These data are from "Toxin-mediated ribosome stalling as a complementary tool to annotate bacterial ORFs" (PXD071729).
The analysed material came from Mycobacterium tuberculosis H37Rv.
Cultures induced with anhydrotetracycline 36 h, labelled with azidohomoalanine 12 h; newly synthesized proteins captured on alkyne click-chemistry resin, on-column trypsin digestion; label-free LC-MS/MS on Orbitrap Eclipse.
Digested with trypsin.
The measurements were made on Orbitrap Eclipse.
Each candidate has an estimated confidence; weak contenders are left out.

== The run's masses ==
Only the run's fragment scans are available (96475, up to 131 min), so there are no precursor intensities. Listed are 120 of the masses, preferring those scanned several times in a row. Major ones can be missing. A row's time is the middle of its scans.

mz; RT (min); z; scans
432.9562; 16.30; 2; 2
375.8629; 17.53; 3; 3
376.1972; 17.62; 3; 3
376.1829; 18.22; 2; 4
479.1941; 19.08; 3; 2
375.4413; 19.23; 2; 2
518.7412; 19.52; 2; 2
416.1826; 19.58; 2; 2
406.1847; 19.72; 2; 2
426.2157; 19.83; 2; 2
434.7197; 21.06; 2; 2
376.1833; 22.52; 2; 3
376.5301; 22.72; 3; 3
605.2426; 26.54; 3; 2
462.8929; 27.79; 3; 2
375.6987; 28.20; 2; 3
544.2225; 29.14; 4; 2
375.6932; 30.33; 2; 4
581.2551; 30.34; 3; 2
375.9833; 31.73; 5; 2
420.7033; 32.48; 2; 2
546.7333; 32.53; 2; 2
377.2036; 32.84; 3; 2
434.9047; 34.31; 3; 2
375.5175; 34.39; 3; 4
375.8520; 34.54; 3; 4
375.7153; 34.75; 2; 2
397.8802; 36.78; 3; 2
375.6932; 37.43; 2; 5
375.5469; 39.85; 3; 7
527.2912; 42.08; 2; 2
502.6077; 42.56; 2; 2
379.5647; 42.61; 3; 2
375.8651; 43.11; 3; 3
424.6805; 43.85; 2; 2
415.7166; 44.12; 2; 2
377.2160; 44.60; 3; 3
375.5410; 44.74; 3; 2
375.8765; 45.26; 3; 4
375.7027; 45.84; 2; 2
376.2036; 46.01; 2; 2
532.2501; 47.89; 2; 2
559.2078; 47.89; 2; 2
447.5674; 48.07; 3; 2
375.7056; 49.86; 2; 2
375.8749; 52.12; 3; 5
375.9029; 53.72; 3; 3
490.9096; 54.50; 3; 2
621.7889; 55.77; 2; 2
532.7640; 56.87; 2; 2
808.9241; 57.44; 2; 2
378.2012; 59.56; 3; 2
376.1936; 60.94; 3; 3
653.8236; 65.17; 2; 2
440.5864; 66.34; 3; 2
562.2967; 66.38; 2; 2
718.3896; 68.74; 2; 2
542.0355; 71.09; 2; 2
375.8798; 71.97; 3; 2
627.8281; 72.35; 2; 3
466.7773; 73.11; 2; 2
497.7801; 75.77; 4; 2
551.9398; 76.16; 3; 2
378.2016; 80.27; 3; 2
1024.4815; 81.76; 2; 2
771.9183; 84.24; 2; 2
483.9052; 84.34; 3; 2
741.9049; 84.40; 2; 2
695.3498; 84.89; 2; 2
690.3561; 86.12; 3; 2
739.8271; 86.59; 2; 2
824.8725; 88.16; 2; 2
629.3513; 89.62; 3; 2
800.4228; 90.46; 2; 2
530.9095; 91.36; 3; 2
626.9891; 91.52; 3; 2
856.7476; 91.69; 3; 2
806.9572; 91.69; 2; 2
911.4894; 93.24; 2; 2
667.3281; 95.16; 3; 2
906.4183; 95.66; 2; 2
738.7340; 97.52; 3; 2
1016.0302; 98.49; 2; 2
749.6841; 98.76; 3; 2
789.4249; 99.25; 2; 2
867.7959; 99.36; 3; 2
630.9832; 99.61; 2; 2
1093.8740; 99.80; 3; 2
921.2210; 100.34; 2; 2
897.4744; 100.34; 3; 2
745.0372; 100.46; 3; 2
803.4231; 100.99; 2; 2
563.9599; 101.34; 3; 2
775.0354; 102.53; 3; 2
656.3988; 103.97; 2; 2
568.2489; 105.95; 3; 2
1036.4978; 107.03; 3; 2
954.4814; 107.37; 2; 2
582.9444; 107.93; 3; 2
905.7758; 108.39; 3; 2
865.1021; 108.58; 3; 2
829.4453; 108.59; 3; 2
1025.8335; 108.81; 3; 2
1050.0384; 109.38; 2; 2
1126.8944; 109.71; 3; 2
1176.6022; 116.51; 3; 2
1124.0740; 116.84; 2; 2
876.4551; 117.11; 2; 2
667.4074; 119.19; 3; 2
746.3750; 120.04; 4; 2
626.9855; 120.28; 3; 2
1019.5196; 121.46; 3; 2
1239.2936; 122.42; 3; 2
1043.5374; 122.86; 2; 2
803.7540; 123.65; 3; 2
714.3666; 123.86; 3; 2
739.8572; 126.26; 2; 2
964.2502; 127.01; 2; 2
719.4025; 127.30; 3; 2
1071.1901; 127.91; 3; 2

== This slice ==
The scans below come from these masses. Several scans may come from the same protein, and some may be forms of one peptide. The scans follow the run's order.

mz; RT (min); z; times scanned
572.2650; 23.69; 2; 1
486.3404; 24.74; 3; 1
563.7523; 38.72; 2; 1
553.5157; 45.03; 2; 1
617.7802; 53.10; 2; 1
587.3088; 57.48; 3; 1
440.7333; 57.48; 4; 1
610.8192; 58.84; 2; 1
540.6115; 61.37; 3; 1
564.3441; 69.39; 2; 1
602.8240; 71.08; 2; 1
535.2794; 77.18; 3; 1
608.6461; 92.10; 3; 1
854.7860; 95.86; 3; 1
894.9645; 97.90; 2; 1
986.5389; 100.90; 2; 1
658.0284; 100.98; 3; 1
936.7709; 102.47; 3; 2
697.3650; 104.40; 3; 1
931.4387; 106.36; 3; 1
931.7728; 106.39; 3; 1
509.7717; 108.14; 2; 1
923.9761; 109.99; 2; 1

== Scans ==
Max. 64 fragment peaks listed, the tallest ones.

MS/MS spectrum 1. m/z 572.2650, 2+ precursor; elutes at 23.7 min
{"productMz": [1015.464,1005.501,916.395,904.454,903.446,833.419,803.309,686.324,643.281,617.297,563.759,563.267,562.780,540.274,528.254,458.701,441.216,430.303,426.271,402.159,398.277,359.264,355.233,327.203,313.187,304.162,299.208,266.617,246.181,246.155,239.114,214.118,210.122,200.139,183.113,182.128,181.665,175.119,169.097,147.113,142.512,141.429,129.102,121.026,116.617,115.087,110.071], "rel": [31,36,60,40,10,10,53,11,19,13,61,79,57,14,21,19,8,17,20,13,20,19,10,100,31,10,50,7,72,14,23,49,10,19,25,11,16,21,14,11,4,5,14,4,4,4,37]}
Annotated peaks: y1+ = 175.119; y2+ = 304.162; y3+ = 441.216; y4+ = 528.254; y5+ = 643.281; y6+ = 803.309; y6++ = 402.159; y7+ = 916.395; y7++ = 458.701; y8+ = 1015.464; b2-H2O+ = 210.122; a2+ = 200.139; immonium H = 110.071
Rank 1: QVLC[+57.0215]DSHER (99%)
From: Possible lipoprotein LprO (lprO, O07423)

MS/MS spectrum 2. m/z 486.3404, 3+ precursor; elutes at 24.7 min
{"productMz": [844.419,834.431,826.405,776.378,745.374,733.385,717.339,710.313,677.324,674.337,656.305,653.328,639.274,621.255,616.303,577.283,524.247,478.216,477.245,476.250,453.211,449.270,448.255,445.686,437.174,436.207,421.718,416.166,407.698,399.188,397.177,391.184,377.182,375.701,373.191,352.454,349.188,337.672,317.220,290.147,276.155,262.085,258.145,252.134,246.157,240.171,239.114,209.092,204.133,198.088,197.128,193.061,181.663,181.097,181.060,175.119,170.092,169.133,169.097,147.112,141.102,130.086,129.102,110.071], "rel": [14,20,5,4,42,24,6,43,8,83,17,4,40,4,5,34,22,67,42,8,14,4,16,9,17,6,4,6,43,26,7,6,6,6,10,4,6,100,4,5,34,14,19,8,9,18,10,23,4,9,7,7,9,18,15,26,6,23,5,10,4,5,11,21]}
Annotated peaks: none made
Rank 1: no confident match
A peptide near this m/z would explain some peaks: EPAPVSDEK [z=2] - y1+ = 147.112; y2+ = 276.155; y3+ = 391.184; y4+ = 478.216; y5+ = 577.283; y6+ = 674.337; y7+ = 745.374

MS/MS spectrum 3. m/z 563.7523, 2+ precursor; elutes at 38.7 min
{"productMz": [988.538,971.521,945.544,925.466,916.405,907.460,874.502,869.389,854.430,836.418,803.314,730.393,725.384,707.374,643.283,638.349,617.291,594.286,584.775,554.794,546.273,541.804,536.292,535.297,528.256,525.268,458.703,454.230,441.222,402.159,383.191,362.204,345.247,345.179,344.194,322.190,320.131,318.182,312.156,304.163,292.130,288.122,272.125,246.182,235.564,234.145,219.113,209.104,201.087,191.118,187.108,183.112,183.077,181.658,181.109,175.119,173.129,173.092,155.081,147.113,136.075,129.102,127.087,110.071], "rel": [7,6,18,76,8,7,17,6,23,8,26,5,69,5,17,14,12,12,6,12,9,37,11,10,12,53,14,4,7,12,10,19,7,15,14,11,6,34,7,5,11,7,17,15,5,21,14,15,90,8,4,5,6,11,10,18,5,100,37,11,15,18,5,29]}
Against scan 1, the neutral mass is about 17.03 Da lighter. Shared peaks include that scan's y2+, y3+, y4+, y5+, y6+, y6++, y7+ and y7++.
Annotated peaks: y1+ = 175.119; y2+ = 304.163; y3+ = 441.222; y4+ = 528.256; y5+ = 643.283; y6+ = 803.314; y6++ = 402.159; y7+ = 916.405; y7++ = 458.703; a2+ = 183.112; immonium H = 110.071
Rank 1: [-17.0265]-QVLC[+57.0215]DSHER (90%)
From: Possible lipoprotein LprO (lprO, O07423)

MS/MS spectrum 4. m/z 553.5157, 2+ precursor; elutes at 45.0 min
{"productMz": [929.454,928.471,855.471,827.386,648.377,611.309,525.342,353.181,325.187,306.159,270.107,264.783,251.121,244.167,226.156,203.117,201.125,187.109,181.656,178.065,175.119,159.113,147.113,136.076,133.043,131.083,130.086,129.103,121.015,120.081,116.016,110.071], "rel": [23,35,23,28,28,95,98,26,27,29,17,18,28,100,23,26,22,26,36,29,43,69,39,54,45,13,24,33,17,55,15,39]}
Annotated peaks: none made
Rank 1: unassigned

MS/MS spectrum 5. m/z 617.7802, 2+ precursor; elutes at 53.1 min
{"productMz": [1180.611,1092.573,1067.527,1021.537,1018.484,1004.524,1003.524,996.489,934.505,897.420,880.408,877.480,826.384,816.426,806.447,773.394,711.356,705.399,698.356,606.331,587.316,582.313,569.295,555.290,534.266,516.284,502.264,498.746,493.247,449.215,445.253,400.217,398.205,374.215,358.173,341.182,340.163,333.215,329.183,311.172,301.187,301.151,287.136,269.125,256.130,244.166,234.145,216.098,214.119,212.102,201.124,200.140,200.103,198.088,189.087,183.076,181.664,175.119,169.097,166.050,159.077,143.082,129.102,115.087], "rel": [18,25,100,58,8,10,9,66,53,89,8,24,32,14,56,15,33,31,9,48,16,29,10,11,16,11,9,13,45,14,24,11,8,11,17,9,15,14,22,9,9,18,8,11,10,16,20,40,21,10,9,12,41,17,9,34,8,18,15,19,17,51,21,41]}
Annotated peaks: y2+ = 244.166; y6+ = 516.284; y7+ = 587.316; y8+ = 773.394; y11+ = 1018.484; y1-H2O+ = 129.102; a2+ = 189.087
Rank 1: DTGGMWAGAGSPK (90%)
From: Possible lipoprotein LprO (lprO, O07423)
Apparently also in the isolation window: AAASGATVLC[+57.0215]VSK [z=2] - b2+ = 143.082; b3+ = 214.119; y2+ = 234.145; b4+ = 301.151; y3+ = 333.215; b5+ = 358.173; y4+ = 493.247; y5+ = 606.331; y6+ = 705.399; y7+ = 806.447; y8+ = 877.480; y9+ = 934.505; y10+ = 1021.537; y11+ = 1092.573

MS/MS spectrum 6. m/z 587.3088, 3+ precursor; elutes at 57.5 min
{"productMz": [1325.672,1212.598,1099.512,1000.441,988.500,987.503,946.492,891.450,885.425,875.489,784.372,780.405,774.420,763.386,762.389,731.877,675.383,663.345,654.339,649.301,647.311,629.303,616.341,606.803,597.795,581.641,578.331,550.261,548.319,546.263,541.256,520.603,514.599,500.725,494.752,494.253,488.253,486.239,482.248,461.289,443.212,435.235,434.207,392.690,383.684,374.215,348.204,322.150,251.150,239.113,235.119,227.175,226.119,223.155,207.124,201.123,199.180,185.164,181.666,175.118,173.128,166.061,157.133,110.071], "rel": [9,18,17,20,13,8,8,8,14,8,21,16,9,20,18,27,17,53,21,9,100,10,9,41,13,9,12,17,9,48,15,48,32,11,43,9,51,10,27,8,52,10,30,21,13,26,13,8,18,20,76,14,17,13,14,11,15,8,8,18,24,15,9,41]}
Annotated peaks: y1+ = 175.118; y3+ = 374.215; y5+ = 546.263; y6+ = 647.311; y7+ = 784.372; y7++ = 392.690; y8+ = 885.425; y8++ = 443.212; y9+ = 1000.441; y9++ = 500.725; y10+ = 1099.512; y10++ = 550.261; y11+ = 1212.598; y11++ = 606.803; y12+ = 1325.672; y12++ = 663.345; y13++ = 731.877; y13+++ = 488.253; y14++ = 780.405; y14+++ = 520.603; b2+ = 201.123; b4+ = 435.235; b5+ = 548.319; b8+ = 875.489; y6-H2O+ = 629.303; y7-H2O++ = 383.684; y8-H2O++ = 434.207; y10-H2O++ = 541.256; y11-H2O++ = 597.795; y12-H2O++ = 654.339; a2+ = 173.128; internal LL-CO = 199.180; internal PH-CO = 207.124; internal HL-CO = 223.155; internal LL = 227.175; internal PH = 235.119; internal TH = 239.113; internal HL = 251.150; internal SPH = 322.150; internal PHL = 348.204; internal PHLL = 461.289; internal PHLLVD = 675.383; immonium H = 110.071
Rank 1: LSPHLLVDTHTGDQAR (99%)
From: Possible lipoprotein LprO (lprO, O07423)

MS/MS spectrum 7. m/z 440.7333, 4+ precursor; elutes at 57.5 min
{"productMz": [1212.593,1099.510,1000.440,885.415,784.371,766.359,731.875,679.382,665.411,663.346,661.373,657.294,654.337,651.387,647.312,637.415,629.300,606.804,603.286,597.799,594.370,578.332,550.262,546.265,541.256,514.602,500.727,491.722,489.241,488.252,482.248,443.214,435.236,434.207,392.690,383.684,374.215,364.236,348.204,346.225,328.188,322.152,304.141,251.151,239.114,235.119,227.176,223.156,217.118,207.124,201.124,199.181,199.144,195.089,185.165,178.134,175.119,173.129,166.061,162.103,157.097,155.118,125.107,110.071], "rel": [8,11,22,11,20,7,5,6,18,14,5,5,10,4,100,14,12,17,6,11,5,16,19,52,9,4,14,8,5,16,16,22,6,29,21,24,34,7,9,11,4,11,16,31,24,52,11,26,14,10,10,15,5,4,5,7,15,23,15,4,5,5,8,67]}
The same neutral mass as scan 6, at another charge and at about the same time. The peaks in common include that scan's y9++, y10+, y10++, y11+, y11++, y12++, y13++ and y13+++.
Annotated peaks: y1+ = 175.119; y3+ = 374.215; y4+ = 489.241; y5+ = 546.265; y6+ = 647.312; y7+ = 784.371; y7++ = 392.690; y8+ = 885.415; y8++ = 443.214; y9+ = 1000.440; y9++ = 500.727; y10+ = 1099.510; y10++ = 550.262; y11+ = 1212.593; y11++ = 606.804; y12++ = 663.346; y13++ = 731.875; y13+++ = 488.252; b2+ = 201.124; b4+ = 435.236; y6-H2O+ = 629.300; y7-H2O+ = 766.359; y7-H2O++ = 383.684; y8-H2O++ = 434.207; y9-H2O++ = 491.722; y10-H2O++ = 541.256; y11-H2O++ = 597.799; y12-H2O++ = 654.337; a2+ = 173.129; internal LL-CO = 199.181; internal PH-CO = 207.124; internal HL-CO = 223.156; internal LL = 227.176; internal PH = 235.119; internal TH = 239.114; internal HL = 251.151; internal SPH-H2O = 304.141; internal SPH = 322.152; internal LVD = 328.188; internal PHL = 348.204; internal HLL = 364.236; immonium H = 110.071
Rank 1: LSPHLLVDTHTGDQAR (99%)
From: Possible lipoprotein LprO (lprO, O07423)

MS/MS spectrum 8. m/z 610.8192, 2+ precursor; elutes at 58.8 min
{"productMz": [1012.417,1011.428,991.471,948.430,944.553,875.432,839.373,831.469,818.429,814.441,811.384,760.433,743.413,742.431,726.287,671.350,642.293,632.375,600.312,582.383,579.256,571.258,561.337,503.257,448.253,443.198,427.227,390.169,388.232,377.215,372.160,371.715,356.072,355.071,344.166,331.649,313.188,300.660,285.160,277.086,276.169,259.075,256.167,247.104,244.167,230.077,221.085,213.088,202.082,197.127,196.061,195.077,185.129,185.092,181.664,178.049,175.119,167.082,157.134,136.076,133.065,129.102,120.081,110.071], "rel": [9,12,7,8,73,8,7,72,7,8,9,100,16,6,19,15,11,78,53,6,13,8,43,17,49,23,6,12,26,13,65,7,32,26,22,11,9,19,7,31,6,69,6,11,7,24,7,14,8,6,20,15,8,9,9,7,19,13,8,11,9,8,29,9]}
Annotated peaks: y1+ = 175.119; y2+ = 276.169; y3+ = 377.215; y4+ = 448.253; y5+ = 561.337; y6+ = 632.375; y7+ = 760.433; y8+ = 831.469; y9+ = 944.553; b2+ = 277.086; b3+ = 390.169; y7-NH3+ = 743.413; y7-H2O++ = 371.715; y8-NH3+ = 814.441; b2-CH4SO+ = 213.088; b2-H2O+ = 259.075; b3-H2O+ = 372.160; b4-H2O+ = 443.198; b5-H2O+ = 571.258; b6-H2O+ = 642.293; internal LA-CO = 157.134; internal LA = 185.129; internal AIA = 256.167; internal LAQ = 313.188
Rank 1: EM[+15.9949]LAQAIATTR (99%)
From: Possible lipoprotein LprO (lprO, O07423)

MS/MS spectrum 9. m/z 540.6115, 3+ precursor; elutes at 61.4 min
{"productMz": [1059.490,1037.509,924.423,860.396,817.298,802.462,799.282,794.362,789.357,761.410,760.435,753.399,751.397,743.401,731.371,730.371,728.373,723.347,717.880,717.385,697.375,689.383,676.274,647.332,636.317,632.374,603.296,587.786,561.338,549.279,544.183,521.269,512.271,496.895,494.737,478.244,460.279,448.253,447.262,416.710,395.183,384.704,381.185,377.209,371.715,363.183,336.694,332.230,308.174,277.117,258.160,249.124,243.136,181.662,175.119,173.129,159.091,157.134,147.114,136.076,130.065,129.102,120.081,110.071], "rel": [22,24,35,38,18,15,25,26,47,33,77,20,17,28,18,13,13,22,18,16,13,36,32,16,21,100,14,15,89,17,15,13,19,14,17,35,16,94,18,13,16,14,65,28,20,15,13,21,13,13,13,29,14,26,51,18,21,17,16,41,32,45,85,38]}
Compared with scan 8, the neutral mass is about 399.19 Da heavier. Shared peaks include that scan's y1+, y4+, y5+, y6+ and y7+. Moved by the same mass: that scan's b2+ to 676.274 (b6+ here), b3+ to 789.357 (b7+ here).
Annotated peaks: y1+ = 175.119; y4+ = 448.253; y5+ = 561.338; y6+ = 632.374; y7+ = 760.435; y13++ = 717.385; b6+ = 676.274; b7+ = 789.357; b7++ = 395.183; b8+ = 860.396; b9++ = 494.737; b10+ = 1059.490; y2-H2O+ = 258.160; y6-NH3++ = 308.174; y7-NH3+ = 743.401; y7-H2O++ = 371.715; y13++ iso1 = 717.880
Rank 1: ADGREM[+15.9949]LAQAIATTR (99%)
From: Possible lipoprotein LprO (lprO, O07423)

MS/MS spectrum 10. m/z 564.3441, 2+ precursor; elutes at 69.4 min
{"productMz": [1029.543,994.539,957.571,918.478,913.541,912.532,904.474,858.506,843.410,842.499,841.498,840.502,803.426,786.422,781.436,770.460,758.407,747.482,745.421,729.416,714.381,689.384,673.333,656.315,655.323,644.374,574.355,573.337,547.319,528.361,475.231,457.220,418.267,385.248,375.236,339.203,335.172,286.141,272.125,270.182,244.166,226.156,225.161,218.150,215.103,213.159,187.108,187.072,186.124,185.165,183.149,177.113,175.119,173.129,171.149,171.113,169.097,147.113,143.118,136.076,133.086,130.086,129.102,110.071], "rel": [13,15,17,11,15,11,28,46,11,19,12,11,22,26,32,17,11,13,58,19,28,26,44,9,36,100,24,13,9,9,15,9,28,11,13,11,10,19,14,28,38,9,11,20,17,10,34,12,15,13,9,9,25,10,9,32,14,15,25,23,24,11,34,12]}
Annotated peaks: y1+ = 175.119; y3+ = 375.236; y5+ = 547.319; y6+ = 644.374; y7+ = 745.421; y8+ = 858.506; y9+ = 957.571; b2+ = 171.113; b3+ = 270.182; y8-H2O+ = 840.502; a2+ = 143.118; internal AVLT = 385.248
Rank 1: VAVLTPTASLR (99%)
From: Possible lipoprotein LprO (lprO, O07423)
Apparently also in the isolation window: VDGLAAAVNVHATPTVR [z=3] - b2+ = 215.103; b3+ = 272.125; y5+ = 573.337; y7+ = 781.436; y9+ = 994.539

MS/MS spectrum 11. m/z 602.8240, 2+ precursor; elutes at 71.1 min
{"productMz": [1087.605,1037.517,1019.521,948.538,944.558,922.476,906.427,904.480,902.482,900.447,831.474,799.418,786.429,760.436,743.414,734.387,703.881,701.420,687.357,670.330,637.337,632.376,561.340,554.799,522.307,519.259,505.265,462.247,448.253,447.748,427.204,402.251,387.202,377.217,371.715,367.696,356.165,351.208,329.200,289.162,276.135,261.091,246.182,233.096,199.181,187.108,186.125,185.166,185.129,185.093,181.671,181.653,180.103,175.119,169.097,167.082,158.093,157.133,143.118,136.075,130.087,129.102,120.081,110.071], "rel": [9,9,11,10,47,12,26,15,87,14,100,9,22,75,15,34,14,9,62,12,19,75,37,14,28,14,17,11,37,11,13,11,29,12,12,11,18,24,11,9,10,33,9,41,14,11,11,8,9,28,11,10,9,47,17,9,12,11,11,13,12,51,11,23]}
Relative to scan 8, this peptide measures about 15.99 Da lighter. Shared peaks include that scan's y1+, y3+, y4+, y5+, y6+, y7+, y8+ and y9+. Moved by the same mass: that scan's b2+ to 261.091.
Annotated peaks: y1+ = 175.119; y3+ = 377.217; y4+ = 448.253; y5+ = 561.340; y6+ = 632.376; y7+ = 760.436; y8+ = 831.474; y9+ = 944.558; b2+ = 261.091; y1-NH3+ = 158.093; y7-NH3+ = 743.414; y7-H2O++ = 371.715; b3-H2O+ = 356.165; b4-H2O+ = 427.204; a2+ = 233.096; internal LA-CO = 157.133; internal LA = 185.129
Rank 1: EMLAQAIATTR (99%)
From: Possible lipoprotein LprO (lprO, O07423)

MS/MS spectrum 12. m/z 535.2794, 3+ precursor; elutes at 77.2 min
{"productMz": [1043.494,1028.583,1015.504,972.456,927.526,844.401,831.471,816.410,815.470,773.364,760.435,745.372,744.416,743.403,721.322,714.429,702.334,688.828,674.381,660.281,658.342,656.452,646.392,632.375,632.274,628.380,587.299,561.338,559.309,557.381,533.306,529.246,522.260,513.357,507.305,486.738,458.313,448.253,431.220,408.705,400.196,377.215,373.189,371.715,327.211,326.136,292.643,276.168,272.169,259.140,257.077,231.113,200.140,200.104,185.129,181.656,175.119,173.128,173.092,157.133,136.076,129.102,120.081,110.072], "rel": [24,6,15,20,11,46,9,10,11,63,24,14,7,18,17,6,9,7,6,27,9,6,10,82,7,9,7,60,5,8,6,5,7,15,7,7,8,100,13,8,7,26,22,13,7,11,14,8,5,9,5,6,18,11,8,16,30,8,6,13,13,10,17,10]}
Against scan 9, the neutral mass is about 16.00 Da lighter. Shared peaks include scan 9's y1+, y4+, y5+, y6+ and y7+. Moved by the same mass, divided by the ion's charge: scan 9's b6+ to 660.281, b7+ to 773.364, b8+ to 844.401, b9++ to 486.738, b10+ to 1043.494.
Annotated peaks: y1+ = 175.119; y2+ = 276.168; y3+ = 377.215; y4+ = 448.253; y5+ = 561.338; y6+ = 632.375; y7+ = 760.435; y8+ = 831.471; b4+ = 400.196; b6+ = 660.281; b7+ = 773.364; b8+ = 844.401; b9+ = 972.456; b9++ = 486.738; b10+ = 1043.494; y2-NH3+ = 259.140; y5-H2O++ = 272.169; y7-NH3+ = 743.403; y7-H2O++ = 371.715; y9-NH3+ = 927.526; a7+ = 745.372; a8+ = 816.410; a10+ = 1015.504; internal LA-CO = 157.133; internal AT = 173.092; internal LA = 185.129; internal AQ = 200.104
Rank 1: ADGREMLAQAIATTR (99%)
From: Possible lipoprotein LprO (lprO, O07423)

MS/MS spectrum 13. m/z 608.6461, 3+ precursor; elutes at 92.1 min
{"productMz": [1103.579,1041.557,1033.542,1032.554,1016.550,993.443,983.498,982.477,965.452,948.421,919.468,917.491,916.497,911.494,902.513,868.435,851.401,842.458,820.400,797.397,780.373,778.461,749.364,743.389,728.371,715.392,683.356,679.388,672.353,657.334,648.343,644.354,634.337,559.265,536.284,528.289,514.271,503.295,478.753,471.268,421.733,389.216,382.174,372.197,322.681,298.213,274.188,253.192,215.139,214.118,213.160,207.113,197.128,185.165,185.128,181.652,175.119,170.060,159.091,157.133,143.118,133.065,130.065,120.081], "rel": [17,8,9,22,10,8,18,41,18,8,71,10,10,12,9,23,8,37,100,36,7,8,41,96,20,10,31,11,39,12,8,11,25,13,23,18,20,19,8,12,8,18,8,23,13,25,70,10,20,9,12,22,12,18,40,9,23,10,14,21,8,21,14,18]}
Annotated peaks: y1+ = 175.119; y2+ = 274.188; y3+ = 389.216; y4+ = 536.284; y5+ = 683.356; y6+ = 797.397; y7+ = 868.435; y8+ = 982.477; b5+ = 559.265; b6+ = 672.353; b7+ = 743.389; b7++ = 372.197; b8+ = 842.458; b8++ = 421.733; b9++ = 478.753; b10++ = 514.271; y6-NH3+ = 780.373; y7-NH3+ = 851.401; y8-NH3+ = 965.452; b7-CH4SO+ = 679.388; b8-CH4SO+ = 778.461; a6+ = 644.354; a7+ = 715.392; internal TI-H2O = 197.128; internal VN = 214.118; internal TI = 215.139; immonium F = 120.081
Rank 1: M[+15.9949]GRPTIAVNANFFDVR (99%)
From: Possible lipoprotein LprO (lprO, O07423)
Apparently also in the isolation window: LAIVADMGSLAR [z=2] - b2+ = 185.128; b3+ = 298.213; y5+ = 503.295; y6+ = 634.337; y7+ = 749.364; y8+ = 820.400; y9+ = 919.468; y10+ = 1032.554

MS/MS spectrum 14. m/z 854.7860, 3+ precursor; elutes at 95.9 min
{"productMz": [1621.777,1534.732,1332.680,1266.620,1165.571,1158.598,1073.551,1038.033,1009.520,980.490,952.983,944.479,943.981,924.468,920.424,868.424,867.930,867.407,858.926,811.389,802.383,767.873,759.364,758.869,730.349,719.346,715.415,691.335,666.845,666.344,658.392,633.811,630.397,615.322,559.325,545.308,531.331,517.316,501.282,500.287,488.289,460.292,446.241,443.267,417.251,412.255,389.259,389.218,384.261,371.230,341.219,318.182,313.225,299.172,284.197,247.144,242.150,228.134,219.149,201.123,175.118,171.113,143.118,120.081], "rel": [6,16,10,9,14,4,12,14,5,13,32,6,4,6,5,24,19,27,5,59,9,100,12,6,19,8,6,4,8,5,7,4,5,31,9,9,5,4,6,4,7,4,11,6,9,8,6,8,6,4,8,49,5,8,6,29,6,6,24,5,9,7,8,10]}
Annotated peaks: y1+ = 175.118; y5+ = 501.282; y7+ = 615.322; y8+ = 730.349; y9+ = 867.407; y10+ = 980.490; y12+ = 1165.571; y13+ = 1266.620; y13++ = 633.811; y15++ = 719.346; y16+ = 1534.732; y16++ = 767.873; y17+ = 1621.777; y17++ = 811.389; y18++ = 867.930; y19++ = 924.468; y20++ = 952.983; y21++ = 1009.520; y22++ = 1038.033; y23++ = 1073.551; y25++ = 1158.598; b2+ = 247.144; b3+ = 318.182; b4+ = 417.251; b5+ = 488.289; b6+ = 545.308; b7+ = 658.392; b8+ = 715.415; y16-H2O++ = 758.869; y16-NH3++ = 759.364; y17-H2O++ = 802.383; y18-H2O++ = 858.926; y20-H2O++ = 943.981; a2+ = 219.149; a5+ = 460.292; a6+ = 517.316; a7+ = 630.397; internal VA-CO = 143.118; internal VA = 171.113; internal LS = 201.123; internal VAG = 228.134; internal QL = 242.150; internal IGL = 284.197; internal GQL = 299.172; internal VAVA = 341.219; internal GLLS = 371.230; immonium F = 120.081; y18++ iso1 = 868.424; y20-H2O++ iso1 = 944.479
Rank 1: FVAVAGIGLLSPGNTGQLHDGGPSAAR (99%)
From: Possible lipoprotein LprO (lprO, O07423)

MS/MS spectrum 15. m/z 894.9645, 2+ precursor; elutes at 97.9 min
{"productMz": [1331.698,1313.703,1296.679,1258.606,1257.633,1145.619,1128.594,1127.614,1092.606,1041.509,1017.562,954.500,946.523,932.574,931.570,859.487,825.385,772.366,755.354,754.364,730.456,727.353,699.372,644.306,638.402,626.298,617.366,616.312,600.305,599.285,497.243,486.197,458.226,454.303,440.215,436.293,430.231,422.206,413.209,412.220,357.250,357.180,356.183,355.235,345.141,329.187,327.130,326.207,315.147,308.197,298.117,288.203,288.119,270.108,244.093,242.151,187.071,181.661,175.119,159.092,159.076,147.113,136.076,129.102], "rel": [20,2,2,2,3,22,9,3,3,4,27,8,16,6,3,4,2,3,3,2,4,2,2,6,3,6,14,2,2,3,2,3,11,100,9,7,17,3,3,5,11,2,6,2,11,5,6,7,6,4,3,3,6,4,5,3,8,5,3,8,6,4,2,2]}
Annotated peaks: y1+ = 147.113; y3+ = 357.250; y4+ = 454.303; y5+ = 617.366; y6+ = 730.456; y7+ = 859.487; y8+ = 946.523; y9+ = 1017.562; y10+ = 1145.619; y11+ = 1331.698; b2+ = 159.076; b3+ = 288.119; b4+ = 345.141; b5+ = 458.226; b6+ = 644.306; b7+ = 772.366; y1-H2O+ = 129.102; y4-H2O+ = 436.293; y10-H2O+ = 1127.614; y10-NH3+ = 1128.594; y11-H2O+ = 1313.703; b3-H2O+ = 270.108; b4-H2O+ = 327.130; b5-H2O+ = 440.215; b6-H2O+ = 626.298; b8-H2O+ = 825.385; a5+ = 430.231; a6+ = 616.312; internal GE = 187.071; internal GEG = 244.093; internal PPL = 308.197; internal WQ = 315.147; immonium Y = 136.076; immonium W = 159.092
Rank 1: TGEGLWQASEIYPPLK (99%)
From: Possible lipoprotein LprO (lprO, O07423)

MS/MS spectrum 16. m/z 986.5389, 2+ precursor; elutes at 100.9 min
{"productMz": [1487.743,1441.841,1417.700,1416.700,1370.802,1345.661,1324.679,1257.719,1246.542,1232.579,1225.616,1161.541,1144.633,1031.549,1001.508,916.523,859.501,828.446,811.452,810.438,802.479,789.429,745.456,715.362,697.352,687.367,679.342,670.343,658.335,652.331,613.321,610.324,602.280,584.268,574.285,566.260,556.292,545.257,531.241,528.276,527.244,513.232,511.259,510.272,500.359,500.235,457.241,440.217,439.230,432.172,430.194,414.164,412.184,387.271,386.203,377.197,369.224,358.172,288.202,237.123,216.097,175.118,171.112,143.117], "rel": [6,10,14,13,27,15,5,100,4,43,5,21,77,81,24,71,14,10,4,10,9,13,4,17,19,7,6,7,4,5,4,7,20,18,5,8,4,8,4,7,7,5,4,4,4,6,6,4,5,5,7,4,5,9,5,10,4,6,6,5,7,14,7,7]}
Annotated peaks: y1+ = 175.118; y2+ = 288.202; y3+ = 387.271; y4+ = 500.359; y7+ = 745.456; y8+ = 802.479; y9+ = 859.501; y10+ = 916.523; y11+ = 1031.549; y12+ = 1144.633; y13+ = 1257.719; y14+ = 1370.802; y15+ = 1441.841; b2+ = 171.112; b5+ = 430.194; b6+ = 531.241; b7+ = 602.280; b8+ = 715.362; b9+ = 828.446; b5-H2O+ = 412.184; b6-H2O+ = 513.232; b7-H2O+ = 584.268; b8-H2O+ = 697.352; b9-H2O+ = 810.438; a2+ = 143.117; a7+ = 574.285; a8+ = 687.367
Rank 1: GLGSDTAILLDGGGSSAIVLR (99%)
From: Possible lipoprotein LprO (lprO, O07423)
Apparently also in the isolation window: VAVNTAAIAC[+57.0215]PDLLADMAR [z=2] - y3+ = 377.197; y7+ = 789.429; y9+ = 1001.508; y10+ = 1161.541; y11+ = 1232.579; y12+ = 1345.661; y13+ = 1416.700; y14+ = 1487.743

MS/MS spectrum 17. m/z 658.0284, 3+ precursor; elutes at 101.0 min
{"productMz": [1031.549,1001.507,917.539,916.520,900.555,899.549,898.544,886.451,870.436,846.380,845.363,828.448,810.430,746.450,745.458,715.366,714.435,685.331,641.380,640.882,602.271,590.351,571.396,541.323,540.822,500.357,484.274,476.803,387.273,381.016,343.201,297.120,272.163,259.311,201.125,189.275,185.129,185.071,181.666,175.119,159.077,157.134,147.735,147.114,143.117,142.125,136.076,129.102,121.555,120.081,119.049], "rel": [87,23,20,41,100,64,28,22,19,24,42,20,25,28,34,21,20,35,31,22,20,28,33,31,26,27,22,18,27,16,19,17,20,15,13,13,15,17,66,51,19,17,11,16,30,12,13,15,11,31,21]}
Same neutral mass as scan 16, at another charge and at about the same time. The peaks in common include scan 16's b8+, b9+, y1+, y3+, y4+, y7+, y10+ and y11+.
Annotated peaks: y1+ = 175.119; y3+ = 387.273; y4+ = 500.357; y5+ = 571.396; y7+ = 745.458; y10+ = 916.520; y11+ = 1031.549; b7+ = 602.271; b8+ = 715.366; b9+ = 828.448; b9-H2O+ = 810.430; a2+ = 143.117; internal SAI = 272.163
Rank 1: GLGSDTAILLDGGGSSAIVLR (99%)
From: Possible lipoprotein LprO (lprO, O07423)

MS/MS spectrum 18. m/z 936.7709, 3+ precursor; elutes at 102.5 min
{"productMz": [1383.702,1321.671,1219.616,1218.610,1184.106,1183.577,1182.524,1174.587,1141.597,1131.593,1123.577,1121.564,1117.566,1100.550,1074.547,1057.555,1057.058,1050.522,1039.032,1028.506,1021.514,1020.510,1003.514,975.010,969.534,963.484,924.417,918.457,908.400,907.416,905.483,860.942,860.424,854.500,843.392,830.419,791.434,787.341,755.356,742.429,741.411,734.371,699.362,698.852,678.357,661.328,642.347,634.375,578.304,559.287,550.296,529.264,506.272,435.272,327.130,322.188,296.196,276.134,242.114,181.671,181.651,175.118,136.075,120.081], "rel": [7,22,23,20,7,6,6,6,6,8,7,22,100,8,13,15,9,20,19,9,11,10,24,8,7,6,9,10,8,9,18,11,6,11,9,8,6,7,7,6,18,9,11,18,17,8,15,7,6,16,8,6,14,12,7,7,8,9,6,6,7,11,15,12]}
Annotated peaks: y1+ = 175.118; y2+ = 322.188; y3+ = 435.272; y4+ = 550.296; y5+ = 678.357; y6+ = 791.434; y7+ = 905.483; y8+ = 1020.510; y9+ = 1117.566; y9++ = 559.287; y10+ = 1218.610; b7+ = 924.417; y5-NH3+ = 661.328; y9-NH3+ = 1100.550; b2-H2O++ = 120.081; b4-H2O++ = 242.114; b9-NH3+ = 1182.524; b13-NH3++ = 787.341; internal PDN = 327.130; immonium Y = 136.075; y8+ iso1 = 1021.514; y10+ iso1 = 1219.616
Rank 1: QKDEM[+15.9949]YIFQGGNYTPDNIQDLFR (99%)
From: Possible lipoprotein LprO (lprO, O07423)

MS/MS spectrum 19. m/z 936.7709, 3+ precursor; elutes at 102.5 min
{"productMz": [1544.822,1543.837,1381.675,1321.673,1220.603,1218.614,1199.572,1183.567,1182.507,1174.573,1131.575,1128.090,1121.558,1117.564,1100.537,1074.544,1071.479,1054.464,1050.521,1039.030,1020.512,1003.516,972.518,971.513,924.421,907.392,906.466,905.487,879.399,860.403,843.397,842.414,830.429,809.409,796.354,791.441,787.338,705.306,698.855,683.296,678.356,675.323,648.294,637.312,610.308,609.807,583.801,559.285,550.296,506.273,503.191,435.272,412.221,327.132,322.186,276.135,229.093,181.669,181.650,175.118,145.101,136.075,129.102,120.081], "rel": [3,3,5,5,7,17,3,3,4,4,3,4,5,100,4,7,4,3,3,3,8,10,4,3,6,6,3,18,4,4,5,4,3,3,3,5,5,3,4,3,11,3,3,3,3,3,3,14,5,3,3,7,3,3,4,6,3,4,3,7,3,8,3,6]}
Same precursor as scan 18 and at about the same time. Shared peaks include that scan's y4+, y5+, y6+, y7+, y8+, y9+, y9++ and y10+.
Annotated peaks: y1+ = 175.118; y2+ = 322.186; y3+ = 435.272; y4+ = 550.296; y5+ = 678.356; y6+ = 791.441; y7+ = 905.487; y8+ = 1020.512; y9+ = 1117.564; y9++ = 559.285; y10+ = 1218.614; y10++ = 609.807; y11+ = 1381.675; b7+ = 924.421; b8+ = 1071.479; y9-NH3+ = 1100.537; y15-H2O++ = 860.403; b2-H2O++ = 120.081; b7-NH3+ = 907.392; b8-NH3+ = 1054.464; b9-NH3+ = 1182.507; b11-H2O++ = 648.294; b12-H2O++ = 705.306; b13-NH3++ = 787.338; internal GGN = 229.093; internal FQ = 276.135; internal PDN = 327.132; internal PDNIQD = 683.296; immonium Y = 136.075; y10++ iso1 = 610.308
Rank 1: QKDEM[+15.9949]YIFQGGNYTPDNIQDLFR (99%)
From: Possible lipoprotein LprO (lprO, O07423)

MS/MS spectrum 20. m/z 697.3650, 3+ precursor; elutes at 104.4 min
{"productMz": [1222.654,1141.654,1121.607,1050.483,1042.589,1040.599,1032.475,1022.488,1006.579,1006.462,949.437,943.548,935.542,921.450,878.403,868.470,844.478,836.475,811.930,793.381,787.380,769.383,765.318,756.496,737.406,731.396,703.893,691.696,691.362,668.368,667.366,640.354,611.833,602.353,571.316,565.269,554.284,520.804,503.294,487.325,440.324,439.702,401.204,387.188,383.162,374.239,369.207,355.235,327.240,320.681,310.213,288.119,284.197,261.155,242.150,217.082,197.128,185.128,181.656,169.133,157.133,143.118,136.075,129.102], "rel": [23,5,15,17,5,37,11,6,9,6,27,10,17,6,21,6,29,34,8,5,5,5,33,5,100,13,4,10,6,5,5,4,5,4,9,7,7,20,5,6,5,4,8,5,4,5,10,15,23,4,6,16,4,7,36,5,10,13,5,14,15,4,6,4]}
Annotated peaks: y2+ = 261.155; y3+ = 374.239; y4+ = 487.325; y5+ = 602.353; y6+ = 731.396; y7+ = 844.478; y8+ = 943.548; y9+ = 1040.599; y9++ = 520.804; y10+ = 1141.654; b6+ = 765.318; b6++ = 383.162; b7+ = 878.403; b7++ = 439.702; b8+ = 949.437; b9+ = 1050.483; y1-H2O+ = 129.102; b9-H2O+ = 1032.475; b10-H2O++ = 565.269; b14-H2O++ = 793.381; a8+ = 921.450; a9+ = 1022.488; p-H2O+++ = 691.362; p-NH3+++ = 691.696; internal PVI = 310.213; internal DLAT = 401.204; internal PVIED = 554.284; internal PVIEDL = 667.366; immonium Y = 136.075
Rank 1: SRQDYDLATPVIEDLLNK (99%)
From: Possible lipoprotein LprO (lprO, O07423)
Apparently also in the isolation window: LAGLLSEALTDAVVPHQISR [z=3] - b2+ = 185.128; b3+ = 242.150; b4+ = 355.235; y4+ = 503.294; y5+ = 640.354; y6+ = 737.406; y7+ = 836.475; y8+ = 935.542; y9+ = 1006.579; y10+ = 1121.607; y11+ = 1222.654

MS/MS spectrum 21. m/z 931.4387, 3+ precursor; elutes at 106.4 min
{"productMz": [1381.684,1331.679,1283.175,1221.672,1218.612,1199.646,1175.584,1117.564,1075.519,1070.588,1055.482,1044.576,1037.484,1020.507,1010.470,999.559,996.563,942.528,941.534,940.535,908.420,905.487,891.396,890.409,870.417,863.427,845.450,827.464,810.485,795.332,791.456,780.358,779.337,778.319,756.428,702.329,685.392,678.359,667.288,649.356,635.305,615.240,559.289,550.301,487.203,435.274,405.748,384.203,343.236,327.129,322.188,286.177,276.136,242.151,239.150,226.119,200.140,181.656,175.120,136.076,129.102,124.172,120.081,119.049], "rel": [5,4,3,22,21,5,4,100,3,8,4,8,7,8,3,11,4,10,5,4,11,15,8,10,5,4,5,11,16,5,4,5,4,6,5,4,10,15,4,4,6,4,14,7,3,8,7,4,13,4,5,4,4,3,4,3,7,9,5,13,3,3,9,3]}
Relative to scan 18, this peptide measures about 16.00 Da lighter. The peaks in common include that scan's y3+, y4+, y5+, y7+, y8+, y9+, y9++ and y10+. Moved by the same mass: scan 18's b7+ to 908.420.
Annotated peaks: y1+ = 175.120; y2+ = 322.188; y3+ = 435.274; y4+ = 550.301; y5+ = 678.359; y7+ = 905.487; y8+ = 1020.507; y9+ = 1117.564; y9++ = 559.289; y10+ = 1218.612; y11+ = 1381.684; b6+ = 795.332; b7+ = 908.420; b8+ = 1055.482; b2-H2O+ = 239.150; b2-H2O++ = 120.081; b5-NH3+ = 615.240; b6-NH3+ = 778.319; b7-H2O+ = 890.409; b7-NH3+ = 891.396; b8-H2O+ = 1037.484; b13-NH3++ = 779.337; internal IQ = 242.151; internal FQ = 276.136; internal PDN = 327.129; immonium Y = 136.076
Rank 1: QKDEMYIFQGGNYTPDNIQDLFR (99%)
From: Possible lipoprotein LprO (lprO, O07423)

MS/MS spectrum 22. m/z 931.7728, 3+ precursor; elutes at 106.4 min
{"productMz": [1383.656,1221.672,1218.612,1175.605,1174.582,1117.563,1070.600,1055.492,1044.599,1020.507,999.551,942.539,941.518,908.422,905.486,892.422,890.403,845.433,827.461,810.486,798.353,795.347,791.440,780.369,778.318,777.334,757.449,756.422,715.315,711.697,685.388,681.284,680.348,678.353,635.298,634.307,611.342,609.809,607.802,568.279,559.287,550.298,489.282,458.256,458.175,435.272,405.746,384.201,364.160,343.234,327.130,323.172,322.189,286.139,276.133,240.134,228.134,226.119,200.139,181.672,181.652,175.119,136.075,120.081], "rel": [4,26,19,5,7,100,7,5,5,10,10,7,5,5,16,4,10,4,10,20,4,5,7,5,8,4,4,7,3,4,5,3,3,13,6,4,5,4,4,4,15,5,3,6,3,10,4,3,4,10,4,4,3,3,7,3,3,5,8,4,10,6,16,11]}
Annotated peaks: y1+ = 175.119; y2+ = 322.189; y3+ = 435.272; y4+ = 550.298; y5+ = 678.353; y6+ = 791.440; y7+ = 905.486; y8+ = 1020.507; y9+ = 1117.563; y9++ = 559.287; y10+ = 1218.612; y10++ = 609.809; b6+ = 795.347; b7+ = 908.422; b8+ = 1055.492; b2-NH3+ = 240.134; b2-H2O++ = 120.081; b6-H2O+ = 777.334; b6-NH3+ = 778.318; b7-H2O+ = 890.403; internal NI-CO = 200.139; internal NI = 228.134; internal FQ = 276.133; internal PDN = 327.130; immonium Y = 136.075
Rank 1: QKDEMYIFQGGNYTPDNIQDLFR at M+1 (99%)
From: Possible lipoprotein LprO (lprO, O07423)

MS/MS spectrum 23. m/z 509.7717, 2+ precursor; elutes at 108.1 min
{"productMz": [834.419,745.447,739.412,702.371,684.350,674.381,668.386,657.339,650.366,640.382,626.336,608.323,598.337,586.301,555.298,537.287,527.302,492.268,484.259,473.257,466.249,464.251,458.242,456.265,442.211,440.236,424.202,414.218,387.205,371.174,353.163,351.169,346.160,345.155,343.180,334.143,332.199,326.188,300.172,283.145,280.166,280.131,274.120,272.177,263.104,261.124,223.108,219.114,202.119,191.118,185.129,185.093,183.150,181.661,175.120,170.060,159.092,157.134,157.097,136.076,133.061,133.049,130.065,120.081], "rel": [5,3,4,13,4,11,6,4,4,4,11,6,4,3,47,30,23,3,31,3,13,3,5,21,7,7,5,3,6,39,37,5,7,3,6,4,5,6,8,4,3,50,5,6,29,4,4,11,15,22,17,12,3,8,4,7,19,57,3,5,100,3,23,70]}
Annotated peaks: y1+ = 133.061; y2+ = 280.131; y3+ = 351.169; y4+ = 464.251; y7+ = 834.419; b2+ = 185.129; b5+ = 555.298; b6+ = 668.386; b7+ = 739.412; y2-NH3+ = 263.104; y3-NH3+ = 334.143; b5-H2O+ = 537.287; b6-H2O+ = 650.366; a2+ = 157.134; a5+ = 527.302; a6+ = 640.382; internal PS-CO = 157.097; internal PS = 185.093; internal AF-CO = 191.118; internal AF = 219.114; internal WL-CO = 272.177; internal SW = 274.120; internal WL = 300.172; internal LAF = 332.199; internal PSW-H2O = 353.163; internal PSW = 371.174; internal SWL = 387.205; internal SWLA = 458.242; internal LPSW = 484.259; immonium F = 120.081; immonium W = 159.092
Rank 1: ALPSWLAFN (99%)
From: Possible lipoprotein LprO (lprO, O07423)

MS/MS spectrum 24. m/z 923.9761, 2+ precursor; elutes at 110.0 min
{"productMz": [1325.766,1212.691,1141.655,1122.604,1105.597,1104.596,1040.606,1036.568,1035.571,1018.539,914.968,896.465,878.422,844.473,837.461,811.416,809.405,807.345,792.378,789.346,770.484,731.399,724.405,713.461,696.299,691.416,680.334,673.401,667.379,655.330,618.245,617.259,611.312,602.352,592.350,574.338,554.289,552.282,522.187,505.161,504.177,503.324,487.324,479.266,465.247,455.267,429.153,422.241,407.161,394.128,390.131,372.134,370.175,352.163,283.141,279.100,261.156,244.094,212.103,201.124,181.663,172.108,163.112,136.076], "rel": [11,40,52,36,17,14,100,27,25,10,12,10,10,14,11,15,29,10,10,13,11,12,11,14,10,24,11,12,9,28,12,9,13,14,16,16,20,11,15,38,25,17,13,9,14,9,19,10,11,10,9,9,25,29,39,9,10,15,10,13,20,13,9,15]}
Against scan 20, the neutral mass is about 243.14 Da lighter. Recurring here: scan 20's y2+, y4+, y5+, y6+, y7+, y9+ and y10+. Shifted by that mass: that scan's b6+ to 522.187 (b4+ here), b9+ to 807.345 (b7+ here).
Annotated peaks: y2+ = 261.156; y4+ = 487.324; y5+ = 602.352; y6+ = 731.399; y7+ = 844.473; y9+ = 1040.606; y10+ = 1141.655; y11+ = 1212.691; y12+ = 1325.766; b2+ = 244.094; b3+ = 407.161; b4+ = 522.187; b7+ = 807.345; b3-NH3+ = 390.131; b4-H2O+ = 504.177; b4-NH3+ = 505.161; b5-H2O+ = 617.259; b5-NH3+ = 618.245; b7-H2O+ = 789.346; p-H2O++ = 914.968; internal DYD = 394.128; internal PVIED = 554.289; immonium Y = 136.076
Rank 1: QDYDLATPVIEDLLNK (99%)
From: Possible lipoprotein LprO (lprO, O07423)

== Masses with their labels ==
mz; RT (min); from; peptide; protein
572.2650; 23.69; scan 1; QVLC[+57.0215]DSHER; lprO
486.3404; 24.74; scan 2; not assigned; -
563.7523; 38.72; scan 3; [-17.0265]-QVLC[+57.0215]DSHER; lprO
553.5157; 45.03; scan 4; not assigned; -
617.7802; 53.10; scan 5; DTGGMWAGAGSPK; lprO
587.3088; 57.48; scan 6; LSPHLLVDTHTGDQAR; lprO
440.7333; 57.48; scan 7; LSPHLLVDTHTGDQAR; lprO
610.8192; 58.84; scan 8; EM[+15.9949]LAQAIATTR; lprO
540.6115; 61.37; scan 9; ADGREM[+15.9949]LAQAIATTR; lprO
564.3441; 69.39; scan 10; VAVLTPTASLR; lprO
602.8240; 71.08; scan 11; EMLAQAIATTR; lprO
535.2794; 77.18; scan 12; ADGREMLAQAIATTR; lprO
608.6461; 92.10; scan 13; M[+15.9949]GRPTIAVNANFFDVR; lprO
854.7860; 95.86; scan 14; FVAVAGIGLLSPGNTGQLHDGGPSAAR; lprO
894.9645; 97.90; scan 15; TGEGLWQASEIYPPLK; lprO
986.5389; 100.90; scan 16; GLGSDTAILLDGGGSSAIVLR; lprO
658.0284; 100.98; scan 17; GLGSDTAILLDGGGSSAIVLR; lprO
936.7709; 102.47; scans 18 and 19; QKDEM[+15.9949]YIFQGGNYTPDNIQDLFR; lprO
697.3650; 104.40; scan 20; SRQDYDLATPVIEDLLNK; lprO
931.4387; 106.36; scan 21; QKDEMYIFQGGNYTPDNIQDLFR; lprO
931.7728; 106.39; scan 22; QKDEMYIFQGGNYTPDNIQDLFR at M+1; lprO
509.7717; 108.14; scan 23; ALPSWLAFN; lprO
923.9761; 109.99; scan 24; QDYDLATPVIEDLLNK; lprO

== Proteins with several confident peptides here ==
- Scans 1, 3, 5, 6, 7, 8, 9, 10, 11, 12, 13, 14, 15, 16, 17, 18, 19, 20, 21, 22, 23 and 24: 14 peptides of Possible lipoprotein LprO (lprO, O07423). These scans cover residues 8-18, 45-59, 101-116, 125-140, 145-160, 233-250, 254-280, 288-331, 333-345 and 352-369 of its 369 residues.